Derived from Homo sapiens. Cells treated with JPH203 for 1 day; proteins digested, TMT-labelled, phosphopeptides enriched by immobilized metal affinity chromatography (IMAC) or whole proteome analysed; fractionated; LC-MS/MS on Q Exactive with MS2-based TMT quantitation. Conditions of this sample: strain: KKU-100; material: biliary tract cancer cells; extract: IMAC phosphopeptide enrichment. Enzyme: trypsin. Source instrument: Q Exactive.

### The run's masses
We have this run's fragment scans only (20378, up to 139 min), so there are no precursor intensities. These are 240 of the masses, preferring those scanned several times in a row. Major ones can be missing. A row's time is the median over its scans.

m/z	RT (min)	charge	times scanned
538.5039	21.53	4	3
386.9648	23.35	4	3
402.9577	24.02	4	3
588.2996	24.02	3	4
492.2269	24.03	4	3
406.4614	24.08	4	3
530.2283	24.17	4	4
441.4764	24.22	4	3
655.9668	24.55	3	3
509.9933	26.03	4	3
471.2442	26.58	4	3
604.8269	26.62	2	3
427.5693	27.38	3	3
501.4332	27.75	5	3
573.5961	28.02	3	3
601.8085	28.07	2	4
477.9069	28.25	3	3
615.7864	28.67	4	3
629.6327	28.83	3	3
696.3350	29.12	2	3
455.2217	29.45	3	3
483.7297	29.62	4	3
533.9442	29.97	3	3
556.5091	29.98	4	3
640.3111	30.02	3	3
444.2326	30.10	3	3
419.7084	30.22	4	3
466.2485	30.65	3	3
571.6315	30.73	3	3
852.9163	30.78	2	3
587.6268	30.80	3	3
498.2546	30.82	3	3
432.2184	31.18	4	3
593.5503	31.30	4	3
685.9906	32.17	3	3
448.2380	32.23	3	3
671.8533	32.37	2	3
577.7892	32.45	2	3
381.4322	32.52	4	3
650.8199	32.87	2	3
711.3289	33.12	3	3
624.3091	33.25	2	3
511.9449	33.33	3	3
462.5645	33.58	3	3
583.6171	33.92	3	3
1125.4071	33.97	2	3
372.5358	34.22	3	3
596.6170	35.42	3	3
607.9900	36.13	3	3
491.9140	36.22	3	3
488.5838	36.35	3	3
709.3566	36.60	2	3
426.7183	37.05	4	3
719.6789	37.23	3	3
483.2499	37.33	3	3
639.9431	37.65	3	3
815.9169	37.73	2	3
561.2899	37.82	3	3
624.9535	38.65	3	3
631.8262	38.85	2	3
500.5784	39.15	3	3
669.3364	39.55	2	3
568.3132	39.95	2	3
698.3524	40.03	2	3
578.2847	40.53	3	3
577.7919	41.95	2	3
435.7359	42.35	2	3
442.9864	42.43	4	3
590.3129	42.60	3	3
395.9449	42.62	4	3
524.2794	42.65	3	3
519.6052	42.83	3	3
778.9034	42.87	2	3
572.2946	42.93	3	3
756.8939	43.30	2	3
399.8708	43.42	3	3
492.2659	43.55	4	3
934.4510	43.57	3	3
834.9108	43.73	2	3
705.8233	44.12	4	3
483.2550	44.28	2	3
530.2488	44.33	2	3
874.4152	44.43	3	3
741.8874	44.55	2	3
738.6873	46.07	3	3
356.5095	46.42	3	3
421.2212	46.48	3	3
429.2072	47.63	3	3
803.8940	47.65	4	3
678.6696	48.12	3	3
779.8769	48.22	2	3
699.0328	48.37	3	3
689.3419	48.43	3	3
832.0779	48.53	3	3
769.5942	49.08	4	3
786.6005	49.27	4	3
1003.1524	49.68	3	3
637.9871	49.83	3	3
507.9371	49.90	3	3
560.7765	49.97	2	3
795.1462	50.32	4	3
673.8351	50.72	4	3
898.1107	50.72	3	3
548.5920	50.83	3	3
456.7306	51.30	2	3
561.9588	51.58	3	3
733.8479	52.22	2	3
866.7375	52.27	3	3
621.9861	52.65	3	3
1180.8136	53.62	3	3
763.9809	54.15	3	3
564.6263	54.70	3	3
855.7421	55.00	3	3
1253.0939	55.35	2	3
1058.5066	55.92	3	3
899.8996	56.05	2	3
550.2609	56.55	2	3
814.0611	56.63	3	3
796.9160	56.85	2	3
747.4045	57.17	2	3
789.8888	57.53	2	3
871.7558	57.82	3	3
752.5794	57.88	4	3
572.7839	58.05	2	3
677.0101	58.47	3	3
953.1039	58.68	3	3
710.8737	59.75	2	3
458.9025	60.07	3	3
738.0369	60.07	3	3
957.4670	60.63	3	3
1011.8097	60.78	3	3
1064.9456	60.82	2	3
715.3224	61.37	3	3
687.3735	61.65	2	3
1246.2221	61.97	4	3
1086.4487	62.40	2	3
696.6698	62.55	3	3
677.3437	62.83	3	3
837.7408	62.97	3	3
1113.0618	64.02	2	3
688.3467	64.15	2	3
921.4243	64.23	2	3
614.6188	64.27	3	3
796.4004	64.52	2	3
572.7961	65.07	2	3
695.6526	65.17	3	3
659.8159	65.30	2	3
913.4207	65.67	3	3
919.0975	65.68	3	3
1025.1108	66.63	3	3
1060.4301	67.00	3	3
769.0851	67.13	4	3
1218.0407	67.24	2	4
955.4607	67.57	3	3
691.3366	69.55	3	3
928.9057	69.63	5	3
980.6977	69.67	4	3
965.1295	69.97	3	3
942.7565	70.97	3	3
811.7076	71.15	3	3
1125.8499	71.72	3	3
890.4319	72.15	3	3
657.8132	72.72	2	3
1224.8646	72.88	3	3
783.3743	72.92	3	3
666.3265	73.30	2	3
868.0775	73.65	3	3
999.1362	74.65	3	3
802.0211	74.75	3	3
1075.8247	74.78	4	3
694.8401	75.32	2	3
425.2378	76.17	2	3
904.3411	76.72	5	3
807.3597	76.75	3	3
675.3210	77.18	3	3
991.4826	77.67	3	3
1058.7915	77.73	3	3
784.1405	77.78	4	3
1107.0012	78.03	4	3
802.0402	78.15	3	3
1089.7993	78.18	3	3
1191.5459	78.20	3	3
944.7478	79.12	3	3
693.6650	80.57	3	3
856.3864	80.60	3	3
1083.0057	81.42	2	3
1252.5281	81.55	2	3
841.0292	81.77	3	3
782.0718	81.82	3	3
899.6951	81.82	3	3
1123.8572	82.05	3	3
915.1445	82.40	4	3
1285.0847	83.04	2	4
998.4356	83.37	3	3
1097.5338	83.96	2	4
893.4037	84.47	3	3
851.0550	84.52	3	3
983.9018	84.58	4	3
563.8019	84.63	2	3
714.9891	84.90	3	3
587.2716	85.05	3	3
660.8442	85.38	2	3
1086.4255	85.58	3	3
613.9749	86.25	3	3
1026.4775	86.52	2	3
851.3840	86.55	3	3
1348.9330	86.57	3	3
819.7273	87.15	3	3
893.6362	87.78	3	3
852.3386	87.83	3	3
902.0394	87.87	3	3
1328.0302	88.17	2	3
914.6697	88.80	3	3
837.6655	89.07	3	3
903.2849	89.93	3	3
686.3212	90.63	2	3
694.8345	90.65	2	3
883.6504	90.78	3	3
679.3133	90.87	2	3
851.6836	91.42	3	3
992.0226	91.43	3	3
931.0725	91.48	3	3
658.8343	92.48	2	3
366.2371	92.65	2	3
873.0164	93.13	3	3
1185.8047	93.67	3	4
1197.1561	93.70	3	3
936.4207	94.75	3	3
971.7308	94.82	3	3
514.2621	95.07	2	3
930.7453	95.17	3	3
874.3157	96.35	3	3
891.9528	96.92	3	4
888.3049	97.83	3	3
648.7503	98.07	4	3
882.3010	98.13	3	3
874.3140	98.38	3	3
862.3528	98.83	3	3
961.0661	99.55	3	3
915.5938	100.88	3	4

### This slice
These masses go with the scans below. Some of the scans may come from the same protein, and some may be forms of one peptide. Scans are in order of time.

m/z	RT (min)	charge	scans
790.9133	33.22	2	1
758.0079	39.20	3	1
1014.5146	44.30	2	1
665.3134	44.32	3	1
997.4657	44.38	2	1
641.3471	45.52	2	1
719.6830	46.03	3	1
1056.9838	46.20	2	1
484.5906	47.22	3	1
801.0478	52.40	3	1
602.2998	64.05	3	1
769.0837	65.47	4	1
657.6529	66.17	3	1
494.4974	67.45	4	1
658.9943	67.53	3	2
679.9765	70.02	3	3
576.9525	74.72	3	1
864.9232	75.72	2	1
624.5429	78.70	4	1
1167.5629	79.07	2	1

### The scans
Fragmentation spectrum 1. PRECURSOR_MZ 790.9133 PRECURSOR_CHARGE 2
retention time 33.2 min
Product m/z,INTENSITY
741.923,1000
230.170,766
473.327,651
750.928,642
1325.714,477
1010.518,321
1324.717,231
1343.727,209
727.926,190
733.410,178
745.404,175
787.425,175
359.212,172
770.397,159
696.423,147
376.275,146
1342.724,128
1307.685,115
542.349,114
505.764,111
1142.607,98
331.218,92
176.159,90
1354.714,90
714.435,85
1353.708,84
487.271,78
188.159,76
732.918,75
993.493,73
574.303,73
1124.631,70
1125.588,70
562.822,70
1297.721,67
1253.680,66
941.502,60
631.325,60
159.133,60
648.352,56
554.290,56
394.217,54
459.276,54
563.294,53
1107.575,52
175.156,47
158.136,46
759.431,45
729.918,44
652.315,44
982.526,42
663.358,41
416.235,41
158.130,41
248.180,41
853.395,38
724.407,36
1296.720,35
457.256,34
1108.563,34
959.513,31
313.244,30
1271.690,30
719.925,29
Ion assignments: 376.275 = y1 +K(+229.16); 473.327 = y2 +P; 359.212 = b1 +(+229.16)-E; 416.235 = b2 +G; 487.271 = b3 +A; 574.303 = b4 +S; 631.325 = b5 +G; 787.425 = b6 +R; 394.217 = b6^2+; 941.502 = b8 +PG; 542.349 = y3-98; 696.423 = y5-98; 1124.631 = y10-98; 562.822 = y10-98^2+; 770.397 = b6-17; 1010.518 = b9-98; 505.764 = b9-98^2+; 1107.575 = b10-98; 554.290 = b10-98^2+; 331.218 = a1; 459.276 = a3; 759.431 = a6; 741.923 = parent-98^2+; 230.170 = cleaved tag
Interpretation: (+229.16)-EGASGRPGS(+79.97)PK(+229.16) 0.99

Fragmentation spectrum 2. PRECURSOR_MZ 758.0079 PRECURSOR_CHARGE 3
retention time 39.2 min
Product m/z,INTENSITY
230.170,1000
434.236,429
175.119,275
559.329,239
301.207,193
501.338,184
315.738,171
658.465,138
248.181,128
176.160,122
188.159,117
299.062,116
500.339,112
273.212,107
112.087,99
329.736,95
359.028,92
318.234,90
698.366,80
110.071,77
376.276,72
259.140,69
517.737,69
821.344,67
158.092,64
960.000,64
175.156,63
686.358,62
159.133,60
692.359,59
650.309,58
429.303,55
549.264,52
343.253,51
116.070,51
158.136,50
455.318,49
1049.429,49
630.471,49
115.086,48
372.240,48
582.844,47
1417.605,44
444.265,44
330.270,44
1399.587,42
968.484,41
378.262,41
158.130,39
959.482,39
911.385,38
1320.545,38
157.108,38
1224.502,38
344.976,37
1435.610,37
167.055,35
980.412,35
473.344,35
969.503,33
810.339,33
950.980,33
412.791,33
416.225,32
Ion assignments: 175.119 = y1 +R; 434.236 = y4 +SAT; 549.264 = y5 +D; 650.309 = y6 +T; 810.339 = y7 +C(+57.02); 911.385 = y8 +T; 301.207 = b1 +(+229.16)-A; 658.465 = b2 +K(+229.16); 329.736 = b2^2+; 378.262 = b3^2+ +P; 157.108 = y1-18; 158.092 = y1-17; 259.140 = y2-17; 416.225 = y4-18; 980.412 = y9-98; 273.212 = a1; 630.471 = a2; 112.087 = imm. R-17; 230.170 = cleaved tag
Interpretation: (+229.16)-AK(+229.16)PPSSS(+79.97)S(+79.97)TC(+57.02)TDSATR at M+1 0.20; else (+229.16)-AK(+229.16)PPSS(+79.97)SS(+79.97)TC(+57.02)TDSATR at M+1 0.20; else (+229.16)-AK(+229.16)PPS(+79.97)SSS(+79.97)TC(+57.02)TDSATR at M+1 0.20; else (+229.16)-AK(+229.16)PPSS(+79.97)S(+79.97)STC(+57.02)TDSATR at M+1 0.10
Localization is not certain.

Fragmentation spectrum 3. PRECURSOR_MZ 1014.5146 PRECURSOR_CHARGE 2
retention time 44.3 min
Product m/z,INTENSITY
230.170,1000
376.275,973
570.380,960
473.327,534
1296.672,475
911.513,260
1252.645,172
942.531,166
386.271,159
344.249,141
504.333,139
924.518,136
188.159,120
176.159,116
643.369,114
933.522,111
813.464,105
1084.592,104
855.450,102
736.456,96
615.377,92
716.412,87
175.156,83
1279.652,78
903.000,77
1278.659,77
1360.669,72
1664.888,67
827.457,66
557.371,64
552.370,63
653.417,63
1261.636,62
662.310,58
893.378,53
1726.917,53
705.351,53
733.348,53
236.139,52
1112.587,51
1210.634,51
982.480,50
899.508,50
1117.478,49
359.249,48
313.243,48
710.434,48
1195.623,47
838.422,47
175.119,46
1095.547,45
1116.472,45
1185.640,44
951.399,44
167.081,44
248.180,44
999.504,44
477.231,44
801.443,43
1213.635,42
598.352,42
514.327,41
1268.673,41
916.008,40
Ion assignments: 376.275 = y1 +K(+229.16); 473.327 = y2 +P; 570.380 = y3 +P; 386.271 = b1 +(+229.16)-R; 514.327 = b2 +Q; 643.369 = b3 +E; 359.249 = y1-17; 552.370 = y3-18; 653.417 = y4-98; 855.450 = b5-64; 999.504 = b7-64; 1112.587 = b8-64; 1213.635 = b9-64; 1360.669 = b10-98; 615.377 = a3; 230.170 = cleaved tag
Interpretation: (+229.16)-RQEM(+15.99)ESGITT(+79.97)PPK(+229.16) 0.75; else (+229.16)-RQEM(+15.99)ES(+79.97)GITTPPK(+229.16) 0.15; else (+229.16)-RQEM(+15.99)ESGIT(+79.97)TPPK(+229.16) 0.10
Localization is not certain.

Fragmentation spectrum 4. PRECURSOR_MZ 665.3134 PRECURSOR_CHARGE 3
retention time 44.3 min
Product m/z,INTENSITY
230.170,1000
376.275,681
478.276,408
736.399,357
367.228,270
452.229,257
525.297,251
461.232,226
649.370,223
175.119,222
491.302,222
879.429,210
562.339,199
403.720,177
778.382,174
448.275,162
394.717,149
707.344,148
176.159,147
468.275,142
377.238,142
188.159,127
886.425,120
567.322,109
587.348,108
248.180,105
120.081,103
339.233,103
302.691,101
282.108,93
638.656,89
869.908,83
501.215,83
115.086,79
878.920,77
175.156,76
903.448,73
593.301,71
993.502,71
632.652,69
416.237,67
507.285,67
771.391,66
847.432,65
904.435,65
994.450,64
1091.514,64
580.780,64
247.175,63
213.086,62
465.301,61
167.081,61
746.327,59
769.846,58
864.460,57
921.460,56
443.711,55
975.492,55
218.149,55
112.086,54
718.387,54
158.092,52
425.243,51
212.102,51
Ion assignments: 376.275 = y1 +K(+229.16); 491.302 = y2 +D; 562.339 = y3 +A; 649.370 = y4 +S; 736.399 = y5 +S; 864.460 = y6 +Q; 993.502 = y7 +E; 377.238 = b1 +(+229.16)-F; 448.275 = b2 +A; 302.691 = b3^2+ +R; 501.215 = b6^2+ +S(+79.97)DD; 718.387 = y5-18; 847.432 = y6-17; 975.492 = y7-18; 587.348 = b3-17; 394.717 = b5-98^2+; 903.448 = b6-98; 452.229 = b6-98^2+; 580.780 = b8-98^2+; 632.652 = parent-98^3+; 112.086 = imm. R-17; 120.081 = imm. F; 230.170 = cleaved tag
Interpretation: (+229.16)-FARS(+79.97)DDEQSSADK(+229.16) 0.99

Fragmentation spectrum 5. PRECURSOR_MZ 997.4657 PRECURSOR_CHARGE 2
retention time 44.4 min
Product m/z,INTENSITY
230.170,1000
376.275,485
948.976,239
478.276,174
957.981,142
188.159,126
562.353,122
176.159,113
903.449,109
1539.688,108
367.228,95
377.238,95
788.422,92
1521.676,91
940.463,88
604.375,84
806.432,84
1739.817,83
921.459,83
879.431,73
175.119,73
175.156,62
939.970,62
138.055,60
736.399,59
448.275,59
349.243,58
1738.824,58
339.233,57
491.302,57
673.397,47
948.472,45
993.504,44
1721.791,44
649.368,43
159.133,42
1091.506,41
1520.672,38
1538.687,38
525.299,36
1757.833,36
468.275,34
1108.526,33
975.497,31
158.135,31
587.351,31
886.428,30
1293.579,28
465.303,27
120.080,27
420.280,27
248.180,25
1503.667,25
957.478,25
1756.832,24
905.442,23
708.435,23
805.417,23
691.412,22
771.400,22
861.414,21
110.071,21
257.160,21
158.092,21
The same neutral mass as scan 4, in a different charge state and at about the same time. Shared peaks include that scan's b1, b2, y1, y2, y4, y5 and y7.
Ion assignments: 376.275 = y1 +K(+229.16); 491.302 = y2 +D; 649.368 = y4 +SA; 736.399 = y5 +S; 993.504 = y7 +EQ; 1108.526 = y8 +D; 377.238 = b1 +(+229.16)-F; 448.275 = b2 +A; 604.375 = b3 +R; 975.497 = y7-18; 1091.506 = y8-17; 587.351 = b3-17; 673.397 = b4-98; 788.422 = b5-98; 903.449 = b6-98; 1520.672 = b12-98; 349.243 = a1; 420.280 = a2; 948.472 = parent-98^2+; 120.080 = imm. F; 230.170 = cleaved tag
Interpretation: (+229.16)-FARS(+79.97)DDEQSSADK(+229.16) 0.95; else (+229.16)-FARSDDEQS(+79.97)SADK(+229.16) 0.05
Localization is not certain.

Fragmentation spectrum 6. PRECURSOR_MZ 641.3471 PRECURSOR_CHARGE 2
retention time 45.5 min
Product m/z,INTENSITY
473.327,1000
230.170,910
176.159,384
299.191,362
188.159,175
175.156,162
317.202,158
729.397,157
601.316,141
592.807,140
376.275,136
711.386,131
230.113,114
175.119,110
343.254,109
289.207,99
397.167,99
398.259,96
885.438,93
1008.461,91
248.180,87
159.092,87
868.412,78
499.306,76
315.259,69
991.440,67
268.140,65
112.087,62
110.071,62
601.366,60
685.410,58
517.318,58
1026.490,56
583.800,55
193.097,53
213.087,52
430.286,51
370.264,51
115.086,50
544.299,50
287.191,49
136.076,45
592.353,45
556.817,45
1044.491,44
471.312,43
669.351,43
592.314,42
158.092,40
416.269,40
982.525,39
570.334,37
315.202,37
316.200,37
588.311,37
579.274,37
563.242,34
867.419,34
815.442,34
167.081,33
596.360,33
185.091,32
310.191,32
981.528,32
Ion assignments: 376.275 = y1 +K(+229.16); 473.327 = y2 +P; 685.410 = y4 +PD; 317.202 = b1 +(+229.16)-S; 416.269 = b2 +V; 398.259 = b2-18; 499.306 = b3-98; 579.274 = b3-18; 596.360 = b4-98; 711.386 = b5-98; 289.207 = a1; 592.353 = parent-98^2+; 230.170 = cleaved tag
Interpretation: (+229.16)-SVT(+79.97)PDPK(+229.16) 0.75; else (+229.16)-S(+79.97)VTPDPK(+229.16) 0.20
Localization is not certain.

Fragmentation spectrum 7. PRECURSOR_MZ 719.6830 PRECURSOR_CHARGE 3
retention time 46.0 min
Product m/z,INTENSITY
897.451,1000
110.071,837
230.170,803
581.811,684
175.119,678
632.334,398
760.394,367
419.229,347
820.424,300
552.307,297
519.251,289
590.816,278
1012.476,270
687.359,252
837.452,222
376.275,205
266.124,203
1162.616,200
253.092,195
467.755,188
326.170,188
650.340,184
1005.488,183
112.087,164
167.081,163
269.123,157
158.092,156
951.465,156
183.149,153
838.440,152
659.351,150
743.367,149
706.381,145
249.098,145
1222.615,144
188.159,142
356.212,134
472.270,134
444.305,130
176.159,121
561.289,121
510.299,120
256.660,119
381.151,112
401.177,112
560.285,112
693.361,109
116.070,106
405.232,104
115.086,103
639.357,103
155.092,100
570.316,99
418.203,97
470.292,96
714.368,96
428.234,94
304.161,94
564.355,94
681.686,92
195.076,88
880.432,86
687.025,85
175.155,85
Ion assignments: 175.119 = y1 +R; 304.161 = y2 +E; 418.203 = y3 +N; 519.251 = y4 +T; 632.334 = y5 +I; 760.394 = y6 +Q; 897.451 = y7 +H; 1012.476 = y8 +D; 1222.615 = y10 +PL; 158.092 = y1-17; 401.177 = y3-17; 743.367 = y6-17; 880.432 = y7-17; 356.212 = b2-98; 256.660 = b3-98^2+; 837.452 = b7-98; 419.229 = b7-98^2+; 467.755 = b8-98^2+; 1162.616 = b10-98; 581.811 = b10-98^2+; 650.340 = b11-98^2+; 714.368 = b12-98^2+; 687.025 = parent-98^3+; 253.092 = int(DH); 266.124 = int(HQ); 269.123 = int(PGN); 326.170 = int(PLD); 381.151 = int(DHQ); 110.071 = imm. H; 112.087 = imm. R-17; 230.170 = cleaved tag
Interpretation: (+229.16)-GS(+79.97)RGPGNPLDHQITNER 0.99

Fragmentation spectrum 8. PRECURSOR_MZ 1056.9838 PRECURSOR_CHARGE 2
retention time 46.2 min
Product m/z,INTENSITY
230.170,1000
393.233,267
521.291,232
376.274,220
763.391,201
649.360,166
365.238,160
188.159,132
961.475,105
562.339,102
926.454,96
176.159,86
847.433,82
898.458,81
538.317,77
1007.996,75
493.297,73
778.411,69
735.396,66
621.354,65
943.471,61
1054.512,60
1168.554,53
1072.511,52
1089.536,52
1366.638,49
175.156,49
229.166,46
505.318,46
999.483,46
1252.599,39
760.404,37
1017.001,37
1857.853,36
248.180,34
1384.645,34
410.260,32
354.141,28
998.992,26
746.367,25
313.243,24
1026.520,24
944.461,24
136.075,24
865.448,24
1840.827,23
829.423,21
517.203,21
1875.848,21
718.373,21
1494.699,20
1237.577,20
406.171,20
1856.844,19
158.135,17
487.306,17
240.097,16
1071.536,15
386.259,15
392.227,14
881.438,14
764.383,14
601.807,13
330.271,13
Ion assignments: 376.274 = y1 +K(+229.16); 505.318 = y2 +E; 562.339 = y3 +G; 778.411 = y5 +ES; 393.233 = b1 +(+229.16)-Y; 521.291 = b2 +Q; 763.391 = b4 +QN; 926.454 = b5 +Y; 1054.512 = b6 +Q; 1168.554 = b7 +N; 487.306 = y2-18; 760.404 = y5-18; 847.433 = y6-98; 961.475 = y7-98; 1089.536 = y8-98; 1252.599 = y9-98; 1494.699 = y11-98; 746.367 = b4-17; 1237.577 = b8-98; 365.238 = a1; 493.297 = a2; 621.354 = a3; 735.396 = a4; 898.458 = a5; 1026.520 = a6; 1007.996 = parent-98^2+; 406.171 = int(QNY); 136.075 = imm. Y; 230.170 = cleaved tag
Interpretation: (+229.16)-YQQNYQNS(+79.97)ESGEK(+229.16) 0.95

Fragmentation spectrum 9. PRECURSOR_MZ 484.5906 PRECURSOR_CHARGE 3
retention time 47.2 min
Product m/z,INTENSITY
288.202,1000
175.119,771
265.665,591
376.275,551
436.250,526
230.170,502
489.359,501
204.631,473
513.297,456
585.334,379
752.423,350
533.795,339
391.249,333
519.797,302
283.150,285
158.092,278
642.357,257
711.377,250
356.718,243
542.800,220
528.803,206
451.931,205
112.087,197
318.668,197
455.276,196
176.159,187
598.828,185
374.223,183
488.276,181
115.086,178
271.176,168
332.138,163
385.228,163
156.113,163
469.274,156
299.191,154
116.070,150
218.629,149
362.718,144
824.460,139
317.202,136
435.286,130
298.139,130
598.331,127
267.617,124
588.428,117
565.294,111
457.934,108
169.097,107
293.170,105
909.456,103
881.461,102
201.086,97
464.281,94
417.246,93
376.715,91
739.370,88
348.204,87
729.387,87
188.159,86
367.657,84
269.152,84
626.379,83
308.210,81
Ion assignments: 175.119 = y1 +R; 288.202 = y2 +L; 417.246 = y3 +E; 585.334 = y5 +PA; 293.170 = y5^2+; 642.357 = y6 +G; 317.202 = b1 +(+229.16)-S; 374.223 = b2 +G; 265.665 = b3^2+ +R; 158.092 = y1-17; 271.176 = y2-17; 711.377 = y7-98; 824.460 = y8-98; 513.297 = b3-17; 626.379 = b4-17; 356.718 = b5-98^2+; 385.228 = b6-98^2+; 469.274 = b8-98^2+; 533.795 = b9-98^2+; 451.931 = parent-98^3+; 169.097 = int(PA); 201.086 = int(AE); 298.139 = int(PAE); 112.087 = imm. R-17; 230.170 = cleaved tag
Interpretation: (+229.16)-SGRLS(+79.97)GPAELR 0.99

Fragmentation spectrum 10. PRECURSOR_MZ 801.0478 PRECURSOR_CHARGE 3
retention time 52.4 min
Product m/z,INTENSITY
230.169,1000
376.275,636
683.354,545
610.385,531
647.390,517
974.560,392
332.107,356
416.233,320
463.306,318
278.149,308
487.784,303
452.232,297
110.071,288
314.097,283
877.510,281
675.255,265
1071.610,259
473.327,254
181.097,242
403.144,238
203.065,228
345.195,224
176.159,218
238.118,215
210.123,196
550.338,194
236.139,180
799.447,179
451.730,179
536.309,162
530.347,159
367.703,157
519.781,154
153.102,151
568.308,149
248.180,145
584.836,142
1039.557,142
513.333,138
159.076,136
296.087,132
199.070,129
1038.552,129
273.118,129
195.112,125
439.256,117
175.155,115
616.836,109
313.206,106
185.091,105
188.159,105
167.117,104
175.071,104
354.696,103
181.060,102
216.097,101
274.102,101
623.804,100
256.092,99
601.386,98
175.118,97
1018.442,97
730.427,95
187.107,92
Ion assignments: 376.275 = y1 +K(+229.16); 513.333 = y2 +H; 610.385 = y3 +P; 1038.552 = y7; 519.781 = y7^2+; 568.308 = y8^2+ +P; 616.836 = y9^2+ +P; 332.107 = b3 +(+42.01)-SSD; 403.144 = b4 +A; 675.255 = b7 +SQG; 877.510 = y6-64; 974.560 = y7-64; 487.784 = y7-64^2+; 1071.610 = y8-64; 536.309 = y8-64^2+; 584.836 = y9-64^2+; 199.070 = b2-18; 314.097 = b3-18; 256.092 = int(SDA-18); 273.118 = int(SQG); 274.102 = int(SDA); 110.071 = imm. H; 230.169 = cleaved tag; 1039.557 = y7 isotope
Interpretation: (+42.01)-SSDASQGVITT(+79.97)PPPPSM(+15.99)PHK(+229.16) 0.70; else (+42.01)-SSDASQGVIT(+79.97)TPPPPSM(+15.99)PHK(+229.16) 0.15
Localization is not certain.

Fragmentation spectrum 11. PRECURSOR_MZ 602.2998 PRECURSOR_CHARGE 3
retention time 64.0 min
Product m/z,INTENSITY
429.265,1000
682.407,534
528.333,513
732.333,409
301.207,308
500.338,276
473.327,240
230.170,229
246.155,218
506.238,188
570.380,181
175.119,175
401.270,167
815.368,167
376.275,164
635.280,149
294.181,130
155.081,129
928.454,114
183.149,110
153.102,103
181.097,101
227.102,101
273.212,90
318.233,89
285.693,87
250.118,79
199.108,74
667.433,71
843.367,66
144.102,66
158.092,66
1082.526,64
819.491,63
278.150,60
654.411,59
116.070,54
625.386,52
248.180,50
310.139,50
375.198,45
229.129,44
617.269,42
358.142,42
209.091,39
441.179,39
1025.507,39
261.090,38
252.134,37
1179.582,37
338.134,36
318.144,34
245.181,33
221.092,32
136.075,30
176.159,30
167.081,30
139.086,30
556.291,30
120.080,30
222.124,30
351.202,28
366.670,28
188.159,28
Ion assignments: 175.119 = y1 +R; 246.155 = y2 +A; 375.198 = y3 +E; 506.238 = y4 +M; 635.280 = y5 +E; 318.144 = y5^2+; 732.333 = y6 +P; 366.670 = y6^2+; 301.207 = b1 +(+229.16)-A; 429.265 = b2 +Q; 528.333 = b3 +V; 625.386 = b4 +P; 682.407 = b5 +G; 158.092 = y1-17; 229.129 = y2-17; 617.269 = y5-18; 815.368 = y7-98; 928.454 = y8-98; 1025.507 = y9-98; 1082.526 = y10-98; 1179.582 = y11-98; 273.212 = a1; 401.270 = a2; 500.338 = a3; 654.411 = a5; 155.081 = int(PG); 199.108 = int(PE-28); 209.091 = int(PE-18); 227.102 = int(PE); 252.134 = int(PGP); 261.090 = int(EM); 351.202 = int(VPGP); 358.142 = int(PEM); 230.170 = cleaved tag
Interpretation: (+229.16)-AQVPGPLT(+79.97)PEMEAR 0.99

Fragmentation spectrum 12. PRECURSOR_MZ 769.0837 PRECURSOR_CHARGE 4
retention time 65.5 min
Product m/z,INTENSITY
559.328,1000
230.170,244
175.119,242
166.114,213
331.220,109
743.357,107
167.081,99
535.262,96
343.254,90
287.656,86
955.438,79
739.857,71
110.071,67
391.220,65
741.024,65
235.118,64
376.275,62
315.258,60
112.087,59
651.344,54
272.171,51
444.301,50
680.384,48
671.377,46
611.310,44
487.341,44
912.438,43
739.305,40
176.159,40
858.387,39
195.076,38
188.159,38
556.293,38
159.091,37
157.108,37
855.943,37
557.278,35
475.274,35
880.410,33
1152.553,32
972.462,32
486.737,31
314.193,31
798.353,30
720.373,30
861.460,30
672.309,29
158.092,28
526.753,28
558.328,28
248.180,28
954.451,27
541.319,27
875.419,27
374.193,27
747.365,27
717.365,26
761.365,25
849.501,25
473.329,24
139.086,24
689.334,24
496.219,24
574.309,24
Ion assignments: 175.119 = y1 +R; 331.220 = y2 +R; 166.114 = y2^2+; 574.309 = y4 +QD; 287.656 = y4^2+; 689.334 = y5 +D; 875.419 = y6 +W; 972.462 = y7 +P; 486.737 = y7^2+; 535.262 = y8^2+ +P; 343.254 = b1 +(+229.16)-L; 444.301 = b2 +T; 559.328 = b3 +D; 475.274 = b6^2+ +PHR; 157.108 = y1-18; 158.092 = y1-17; 314.193 = y2-17; 556.293 = y4-18; 557.278 = y4-17; 672.309 = y5-17; 858.387 = y6-17; 954.451 = y7-18; 955.438 = y7-17; 526.753 = y8-17^2+; 541.319 = b3-18; 651.344 = b10-98^2+; 315.258 = a1; 235.118 = int(PH); 391.220 = int(PHR); 496.219 = int(PPWD); 739.305 = int(PPWDQD); 798.353 = int(PWDQDR); 110.071 = imm. H; 112.087 = imm. R-17; 159.091 = imm. W; 230.170 = cleaved tag
Interpretation: (+229.16)-LTDPHRAPS(+79.97)DTGS(+79.97)LS(+79.97)PPWDQDRR 0.55; else (+229.16)-LTDPHRAPS(+79.97)DT(+79.97)GSLS(+79.97)PPWDQDRR 0.35; else (+229.16)-LTDPHRAPS(+79.97)DT(+79.97)GS(+79.97)LSPPWDQDRR 0.05
Localization is not certain.

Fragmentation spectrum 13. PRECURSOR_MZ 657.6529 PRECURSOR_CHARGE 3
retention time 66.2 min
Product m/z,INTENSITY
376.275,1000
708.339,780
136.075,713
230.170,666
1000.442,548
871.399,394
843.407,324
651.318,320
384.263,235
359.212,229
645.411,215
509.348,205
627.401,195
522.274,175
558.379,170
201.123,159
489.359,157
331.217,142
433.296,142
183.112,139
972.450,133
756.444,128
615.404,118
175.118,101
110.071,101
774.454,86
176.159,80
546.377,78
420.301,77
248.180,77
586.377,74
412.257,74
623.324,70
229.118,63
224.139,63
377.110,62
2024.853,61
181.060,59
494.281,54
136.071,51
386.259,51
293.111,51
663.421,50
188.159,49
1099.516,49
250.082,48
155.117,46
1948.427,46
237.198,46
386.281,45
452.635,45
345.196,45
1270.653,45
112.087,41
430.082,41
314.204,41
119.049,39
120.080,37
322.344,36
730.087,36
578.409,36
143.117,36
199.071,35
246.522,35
Ion assignments: 376.275 = y1 +K(+229.16); 489.359 = y2 +L; 359.212 = b1 +(+229.16)-E; 522.274 = b2 +Y; 651.318 = b3 +E; 708.339 = b4 +G; 871.399 = b5 +Y; 1000.442 = b6 +E; 1099.516 = b7 +V; 558.379 = y3-98; 645.411 = y4-98; 774.454 = y5-98; 331.217 = a1; 494.281 = a2; 623.324 = a3; 843.407 = a5; 972.450 = a6; 201.123 = int(EV-28); 229.118 = int(EV); 293.111 = int(YE); 136.075 = imm. Y; 230.170 = cleaved tag
Interpretation: (+229.16)-EYEGYEVESS(+79.97)LK(+229.16) 0.85; else (+229.16)-EYEGYEVES(+79.97)SLK(+229.16) 0.15
Localization is not certain.

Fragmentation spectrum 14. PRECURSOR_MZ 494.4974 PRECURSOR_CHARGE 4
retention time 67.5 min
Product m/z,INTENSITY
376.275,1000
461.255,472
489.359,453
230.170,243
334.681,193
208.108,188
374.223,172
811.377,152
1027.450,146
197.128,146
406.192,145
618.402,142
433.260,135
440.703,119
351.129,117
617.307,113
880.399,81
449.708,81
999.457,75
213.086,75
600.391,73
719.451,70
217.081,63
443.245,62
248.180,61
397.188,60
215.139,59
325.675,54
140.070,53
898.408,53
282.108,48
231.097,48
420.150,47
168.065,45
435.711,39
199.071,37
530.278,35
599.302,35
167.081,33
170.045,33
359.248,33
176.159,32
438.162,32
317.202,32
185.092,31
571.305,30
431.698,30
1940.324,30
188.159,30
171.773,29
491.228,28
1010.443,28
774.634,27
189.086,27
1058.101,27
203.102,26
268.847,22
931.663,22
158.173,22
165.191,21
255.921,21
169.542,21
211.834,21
Ion assignments: 376.275 = y1 +K(+229.16); 489.359 = y2 +L; 618.402 = y3 +E; 719.451 = y4 +T; 317.202 = b1 +(+229.16)-S; 374.223 = b2 +G; 461.255 = b3 +S; 359.248 = y1-17; 600.391 = y3-18; 443.245 = b3-18; 530.278 = b4-18; 617.307 = b5-98; 433.260 = a3; 185.092 = int(PD-28); 189.086 = int(SE-28); 197.128 = int(IT-18); 199.071 = int(SE-18); 203.102 = int(TE-28); 213.086 = int(PD); 215.139 = int(IT); 217.081 = int(SE); 231.097 = int(TE); 230.170 = cleaved tag
Interpretation: (+229.16)-SGSSS(+79.97)PDSEITELK(+229.16) 0.80; else (+229.16)-SGSS(+79.97)SPDSEITELK(+229.16) 0.10; else (+229.16)-SGSSSPDS(+79.97)EITELK(+229.16) 0.05
Localization is not certain.

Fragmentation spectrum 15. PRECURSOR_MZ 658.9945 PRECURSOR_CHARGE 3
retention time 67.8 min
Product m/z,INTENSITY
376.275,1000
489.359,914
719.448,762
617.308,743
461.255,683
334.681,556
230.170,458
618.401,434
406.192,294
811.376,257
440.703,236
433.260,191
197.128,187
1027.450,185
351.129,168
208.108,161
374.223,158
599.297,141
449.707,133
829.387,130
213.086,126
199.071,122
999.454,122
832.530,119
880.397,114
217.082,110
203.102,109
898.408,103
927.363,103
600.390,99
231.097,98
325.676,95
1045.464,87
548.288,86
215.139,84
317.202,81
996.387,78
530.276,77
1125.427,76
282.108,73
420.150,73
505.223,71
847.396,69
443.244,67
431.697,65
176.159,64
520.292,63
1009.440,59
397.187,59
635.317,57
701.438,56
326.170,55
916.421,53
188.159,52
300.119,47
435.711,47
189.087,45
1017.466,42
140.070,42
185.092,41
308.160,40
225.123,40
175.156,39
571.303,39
Ion assignments: 376.275 = y1 +K(+229.16); 489.359 = y2 +L; 618.401 = y3 +E; 719.448 = y4 +T; 832.530 = y5 +I; 317.202 = b1 +(+229.16)-S; 374.223 = b2 +G; 461.255 = b3 +S; 548.288 = b4 +S; 927.363 = b7 +S(+79.97)PD; 600.390 = y3-18; 701.438 = y4-18; 443.244 = b3-18; 530.276 = b4-18; 617.308 = b5-98; 829.387 = b7-98; 916.421 = b8-98; 996.387 = b8-18; 1045.464 = b9-98; 1125.427 = b9-18; 433.260 = a3; 520.292 = a4; 185.092 = int(PD-28); 189.087 = int(SE-28); 197.128 = int(IT-18); 199.071 = int(SE-18); 203.102 = int(TE-28); 213.086 = int(PD); 215.139 = int(IT); 217.082 = int(SE); 231.097 = int(TE); 282.108 = int(PDS-18); 300.119 = int(PDS); 230.170 = cleaved tag
Interpretation: (+229.16)-SGSSS(+79.97)PDSEITELK(+229.16) 0.95

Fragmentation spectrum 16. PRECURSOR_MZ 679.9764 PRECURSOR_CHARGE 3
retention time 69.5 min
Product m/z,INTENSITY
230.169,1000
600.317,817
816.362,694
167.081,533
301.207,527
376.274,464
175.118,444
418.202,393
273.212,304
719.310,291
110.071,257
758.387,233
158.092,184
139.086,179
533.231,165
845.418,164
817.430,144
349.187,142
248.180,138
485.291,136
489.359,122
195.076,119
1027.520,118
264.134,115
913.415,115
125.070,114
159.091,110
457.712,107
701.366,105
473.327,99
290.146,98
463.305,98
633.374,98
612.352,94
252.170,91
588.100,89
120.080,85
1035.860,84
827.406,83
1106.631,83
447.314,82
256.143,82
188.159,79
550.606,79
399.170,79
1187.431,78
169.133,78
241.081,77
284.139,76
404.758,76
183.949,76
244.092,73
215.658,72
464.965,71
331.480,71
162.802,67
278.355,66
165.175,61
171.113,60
Ion assignments: 175.118 = y1 +R; 290.146 = y2 +D; 418.202 = y3 +Q; 533.231 = y4 +D; 719.310 = y5 +W; 816.362 = y6 +P; 913.415 = y7 +P; 301.207 = b1 +(+229.16)-A; 485.291 = b3 +PS; 600.317 = b4 +D; 701.366 = b5 +T; 758.387 = b6 +G; 845.418 = b7 +S; 158.092 = y1-17; 827.406 = b7-18; 1027.520 = b9-98; 273.212 = a1; 244.092 = int(DQ); 256.143 = int(PW-28); 284.139 = int(PW); 159.091 = imm. W; 230.169 = cleaved tag
Interpretation: (+229.16)-APSDTGSLS(+79.97)PPWDQDR 0.99

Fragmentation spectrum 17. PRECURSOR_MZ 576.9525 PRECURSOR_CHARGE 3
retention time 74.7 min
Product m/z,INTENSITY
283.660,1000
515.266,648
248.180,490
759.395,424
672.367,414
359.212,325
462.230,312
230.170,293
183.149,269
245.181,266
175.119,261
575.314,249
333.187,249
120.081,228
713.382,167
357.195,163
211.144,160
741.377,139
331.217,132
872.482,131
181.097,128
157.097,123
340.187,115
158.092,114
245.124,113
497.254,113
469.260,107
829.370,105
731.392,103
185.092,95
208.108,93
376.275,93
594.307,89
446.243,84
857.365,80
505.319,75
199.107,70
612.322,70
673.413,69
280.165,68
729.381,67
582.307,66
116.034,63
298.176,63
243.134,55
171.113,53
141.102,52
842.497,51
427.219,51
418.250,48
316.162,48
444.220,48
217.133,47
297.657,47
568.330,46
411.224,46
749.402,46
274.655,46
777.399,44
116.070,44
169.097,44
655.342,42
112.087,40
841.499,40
Ion assignments: 175.119 = y1 +R; 333.187 = y3 +AS; 462.230 = y4 +E; 575.314 = y5 +L; 672.367 = y6 +P; 759.395 = y7 +S; 872.482 = y8 +L; 359.212 = b1 +(+229.16)-E; 446.243 = b2 +S; 857.365 = b5 +S(+79.97)PF; 158.092 = y1-17; 245.124 = y2-17; 316.162 = y3-17; 444.220 = y4-18; 655.342 = y6-17; 515.266 = b3-98; 612.322 = b4-98; 331.217 = a1; 418.250 = a2; 829.370 = a5; 157.097 = int(SP-28); 183.149 = int(PL-28); 185.092 = int(SP); 211.144 = int(PL); 243.134 = int(LE); 280.165 = int(LSP-18); 298.176 = int(LSP); 340.187 = int(PLE); 411.224 = int(PLEA); 427.219 = int(SPLE); 112.087 = imm. R-17; 120.081 = imm. F; 230.170 = cleaved tag
Interpretation: (+229.16)-ESS(+79.97)PFLSPLEASR 0.98

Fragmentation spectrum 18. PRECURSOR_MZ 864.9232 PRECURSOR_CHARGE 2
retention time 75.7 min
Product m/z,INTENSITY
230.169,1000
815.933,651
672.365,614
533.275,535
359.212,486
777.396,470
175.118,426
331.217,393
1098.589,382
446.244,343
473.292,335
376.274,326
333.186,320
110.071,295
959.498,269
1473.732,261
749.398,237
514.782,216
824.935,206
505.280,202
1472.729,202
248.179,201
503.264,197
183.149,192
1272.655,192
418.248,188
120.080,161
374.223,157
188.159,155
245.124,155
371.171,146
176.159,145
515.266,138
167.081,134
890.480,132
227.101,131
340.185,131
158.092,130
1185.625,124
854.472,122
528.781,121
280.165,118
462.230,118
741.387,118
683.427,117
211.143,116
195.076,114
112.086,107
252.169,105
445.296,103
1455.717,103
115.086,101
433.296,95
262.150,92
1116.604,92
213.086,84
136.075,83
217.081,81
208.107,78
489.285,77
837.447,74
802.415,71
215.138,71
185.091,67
The same neutral mass as scan 17, at another charge. A modification may sit on another residue here, which would move the fragments between the two sites. Recurring here: scan 17's b1, b2, y1, y3, y4 and y6.
Ion assignments: 175.118 = y1 +R; 262.150 = y2 +S; 333.186 = y3 +A; 462.230 = y4 +E; 672.365 = y6 +PL; 359.212 = b1 +(+229.16)-E; 446.244 = b2 +S; 533.275 = b3 +S; 777.396 = b5 +PF; 890.480 = b6 +L; 158.092 = y1-17; 245.124 = y2-17; 741.387 = y7-98; 854.472 = y8-98; 1098.589 = y10-98; 1185.625 = y11-98; 1272.655 = y12-98; 515.266 = b3-18; 959.498 = b7-98; 331.217 = a1; 418.248 = a2; 505.280 = a3; 749.398 = a5; 815.933 = parent-98^2+; 167.081 = int(SP-18); 183.149 = int(PL-28); 185.091 = int(SP); 211.143 = int(PL); 340.185 = int(PLE); 112.086 = imm. R-17; 120.080 = imm. F; 230.169 = cleaved tag
Interpretation: (+229.16)-ESSPFLS(+79.97)PLEASR 0.99

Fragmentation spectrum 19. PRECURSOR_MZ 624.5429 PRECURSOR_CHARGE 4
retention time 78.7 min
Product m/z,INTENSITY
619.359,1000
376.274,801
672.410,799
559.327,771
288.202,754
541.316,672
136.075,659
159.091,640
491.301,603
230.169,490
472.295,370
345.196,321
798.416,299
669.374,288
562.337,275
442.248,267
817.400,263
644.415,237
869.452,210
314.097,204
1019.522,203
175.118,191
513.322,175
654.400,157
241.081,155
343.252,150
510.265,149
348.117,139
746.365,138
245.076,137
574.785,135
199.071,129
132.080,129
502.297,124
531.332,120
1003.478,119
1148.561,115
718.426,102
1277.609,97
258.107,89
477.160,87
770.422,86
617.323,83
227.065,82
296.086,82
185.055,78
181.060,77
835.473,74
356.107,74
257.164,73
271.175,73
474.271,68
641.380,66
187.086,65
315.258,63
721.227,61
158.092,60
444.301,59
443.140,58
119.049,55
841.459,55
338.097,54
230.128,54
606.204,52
Ion assignments: 376.274 = y1 +K(+229.16); 491.301 = y2 +D; 562.337 = y3 +A; 619.359 = y4 +G; 718.426 = y5 +V; 343.252 = b1 +(+229.16)-L; 472.295 = b2 +E; 559.327 = b3 +S; 672.410 = b4 +L; 835.473 = b5 +Y; 474.271 = y2-17; 541.316 = b3-18; 654.400 = b4-18; 1019.522 = b7-98; 1148.561 = b8-98; 1277.609 = b9-98; 315.258 = a1; 444.301 = a2; 531.332 = a3; 644.415 = a4; 227.065 = int(DE-18); 245.076 = int(DE); 136.075 = imm. Y; 230.169 = cleaved tag
Interpretation: (+229.16)-LESLYS(+79.97)DEEDESAVGADK(+229.16) 0.99

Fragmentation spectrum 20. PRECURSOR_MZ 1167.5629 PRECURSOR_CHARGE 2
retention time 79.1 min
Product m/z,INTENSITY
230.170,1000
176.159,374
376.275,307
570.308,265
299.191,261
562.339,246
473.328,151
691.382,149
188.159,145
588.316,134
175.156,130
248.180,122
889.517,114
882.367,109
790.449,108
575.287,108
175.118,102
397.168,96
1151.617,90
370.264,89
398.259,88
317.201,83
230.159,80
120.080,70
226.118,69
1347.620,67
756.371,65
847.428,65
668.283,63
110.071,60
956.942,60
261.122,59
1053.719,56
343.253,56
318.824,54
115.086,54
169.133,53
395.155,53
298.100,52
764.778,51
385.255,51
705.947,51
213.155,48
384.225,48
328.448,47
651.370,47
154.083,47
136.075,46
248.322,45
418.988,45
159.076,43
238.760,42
Ion assignments: 376.275 = y1 +K(+229.16); 562.339 = y3 +GE; 691.382 = y4 +E; 790.449 = y5 +V; 889.517 = y6 +V; 1151.617 = y8 +FD; 397.168 = b1 +(+229.16)-S(+79.97); 668.283 = b4 +VGD; 398.259 = b2-98; 570.308 = b4-98; 756.371 = b6-98; 1347.620 = b11-98; 120.080 = imm. F; 230.170 = cleaved tag
Interpretation: (+229.16)-S(+79.97)VGDGETVEFDVVEGEK(+229.16) 0.99

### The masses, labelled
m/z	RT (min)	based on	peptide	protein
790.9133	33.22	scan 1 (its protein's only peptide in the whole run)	(+229.16)-EGASGRPGS(+79.97)PK(+229.16)	TNIP1 (rests on one peptide)
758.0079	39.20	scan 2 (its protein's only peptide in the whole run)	(+229.16)-AK(+229.16)PPSSS(+79.97)S(+79.97)TC(+57.02)TDSATR at M+1 (only a guess)	DTNBP1, if the peptide is right (rests on one peptide)
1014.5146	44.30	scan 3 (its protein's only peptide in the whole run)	(+229.16)-RQEM(+15.99)ESGITT(+79.97)PPK(+229.16) (site uncertain)	NF1 (rests on one peptide)
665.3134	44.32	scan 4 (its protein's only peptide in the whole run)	(+229.16)-FARS(+79.97)DDEQSSADK(+229.16)	ARNT (rests on one peptide)
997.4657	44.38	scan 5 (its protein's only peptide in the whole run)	(+229.16)-FARS(+79.97)DDEQSSADK(+229.16) (site uncertain)	ARNT (rests on one peptide)
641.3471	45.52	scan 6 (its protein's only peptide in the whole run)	(+229.16)-SVT(+79.97)PDPK(+229.16) (site uncertain)	DEDD (rests on one peptide)
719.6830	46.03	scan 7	(+229.16)-GS(+79.97)RGPGNPLDHQITNER	MIA2
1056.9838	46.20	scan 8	(+229.16)-YQQNYQNS(+79.97)ESGEK(+229.16)	YBX1
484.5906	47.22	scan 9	(+229.16)-SGRLS(+79.97)GPAELR	MIA2
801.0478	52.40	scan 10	(+42.01)-SSDASQGVITT(+79.97)PPPPSM(+15.99)PHK(+229.16) (site uncertain)	ADD3
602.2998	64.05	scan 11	(+229.16)-AQVPGPLT(+79.97)PEMEAR	ANKZF1
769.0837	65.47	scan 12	(+229.16)-LTDPHRAPS(+79.97)DTGS(+79.97)LS(+79.97)PPWDQDRR (site uncertain)	MIA2
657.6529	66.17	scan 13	(+229.16)-EYEGYEVESS(+79.97)LK(+229.16) (site uncertain)	MIA2 (or a close relative)
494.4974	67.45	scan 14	(+229.16)-SGSSS(+79.97)PDSEITELK(+229.16) (site uncertain)	CTPS1
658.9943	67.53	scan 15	(+229.16)-SGSSS(+79.97)PDSEITELK(+229.16)	CTPS1
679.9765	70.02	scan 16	(+229.16)-APSDTGSLS(+79.97)PPWDQDR	MIA2
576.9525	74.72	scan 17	(+229.16)-ESS(+79.97)PFLSPLEASR	SLC12A4
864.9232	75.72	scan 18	(+229.16)-ESSPFLS(+79.97)PLEASR	SLC12A4
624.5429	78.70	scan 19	(+229.16)-LESLYS(+79.97)DEEDESAVGADK(+229.16)	SLC12A4
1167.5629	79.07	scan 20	(+229.16)-S(+79.97)VGDGETVEFDVVEGEK(+229.16)	YBX1 (or a close relative)

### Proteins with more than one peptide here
- Scans 7, 9, 12, 13 and 16: 5 peptides of Melanoma inhibitory activity protein 2 (MIA2, Q96PC5). These scans cover residues 710-721, 1166-1182, 1190-1212 and 1239-1249 of its 1412 residues. 1 of the peptides could also come from a close relative.
- Scans 8 and 20: 2 peptides of Y-box-binding protein 1 (YBX1, P67809). These scans cover residues 102-118 and 158-170 of its 324 residues. 1 of the peptides could also come from a close relative.
- Scans 17, 18 and 19: 2 peptides of Solute carrier family 12 member 4 (SLC12A4, Q9UP95). These scans cover residues 45-57 and 962-979 of its 1085 residues.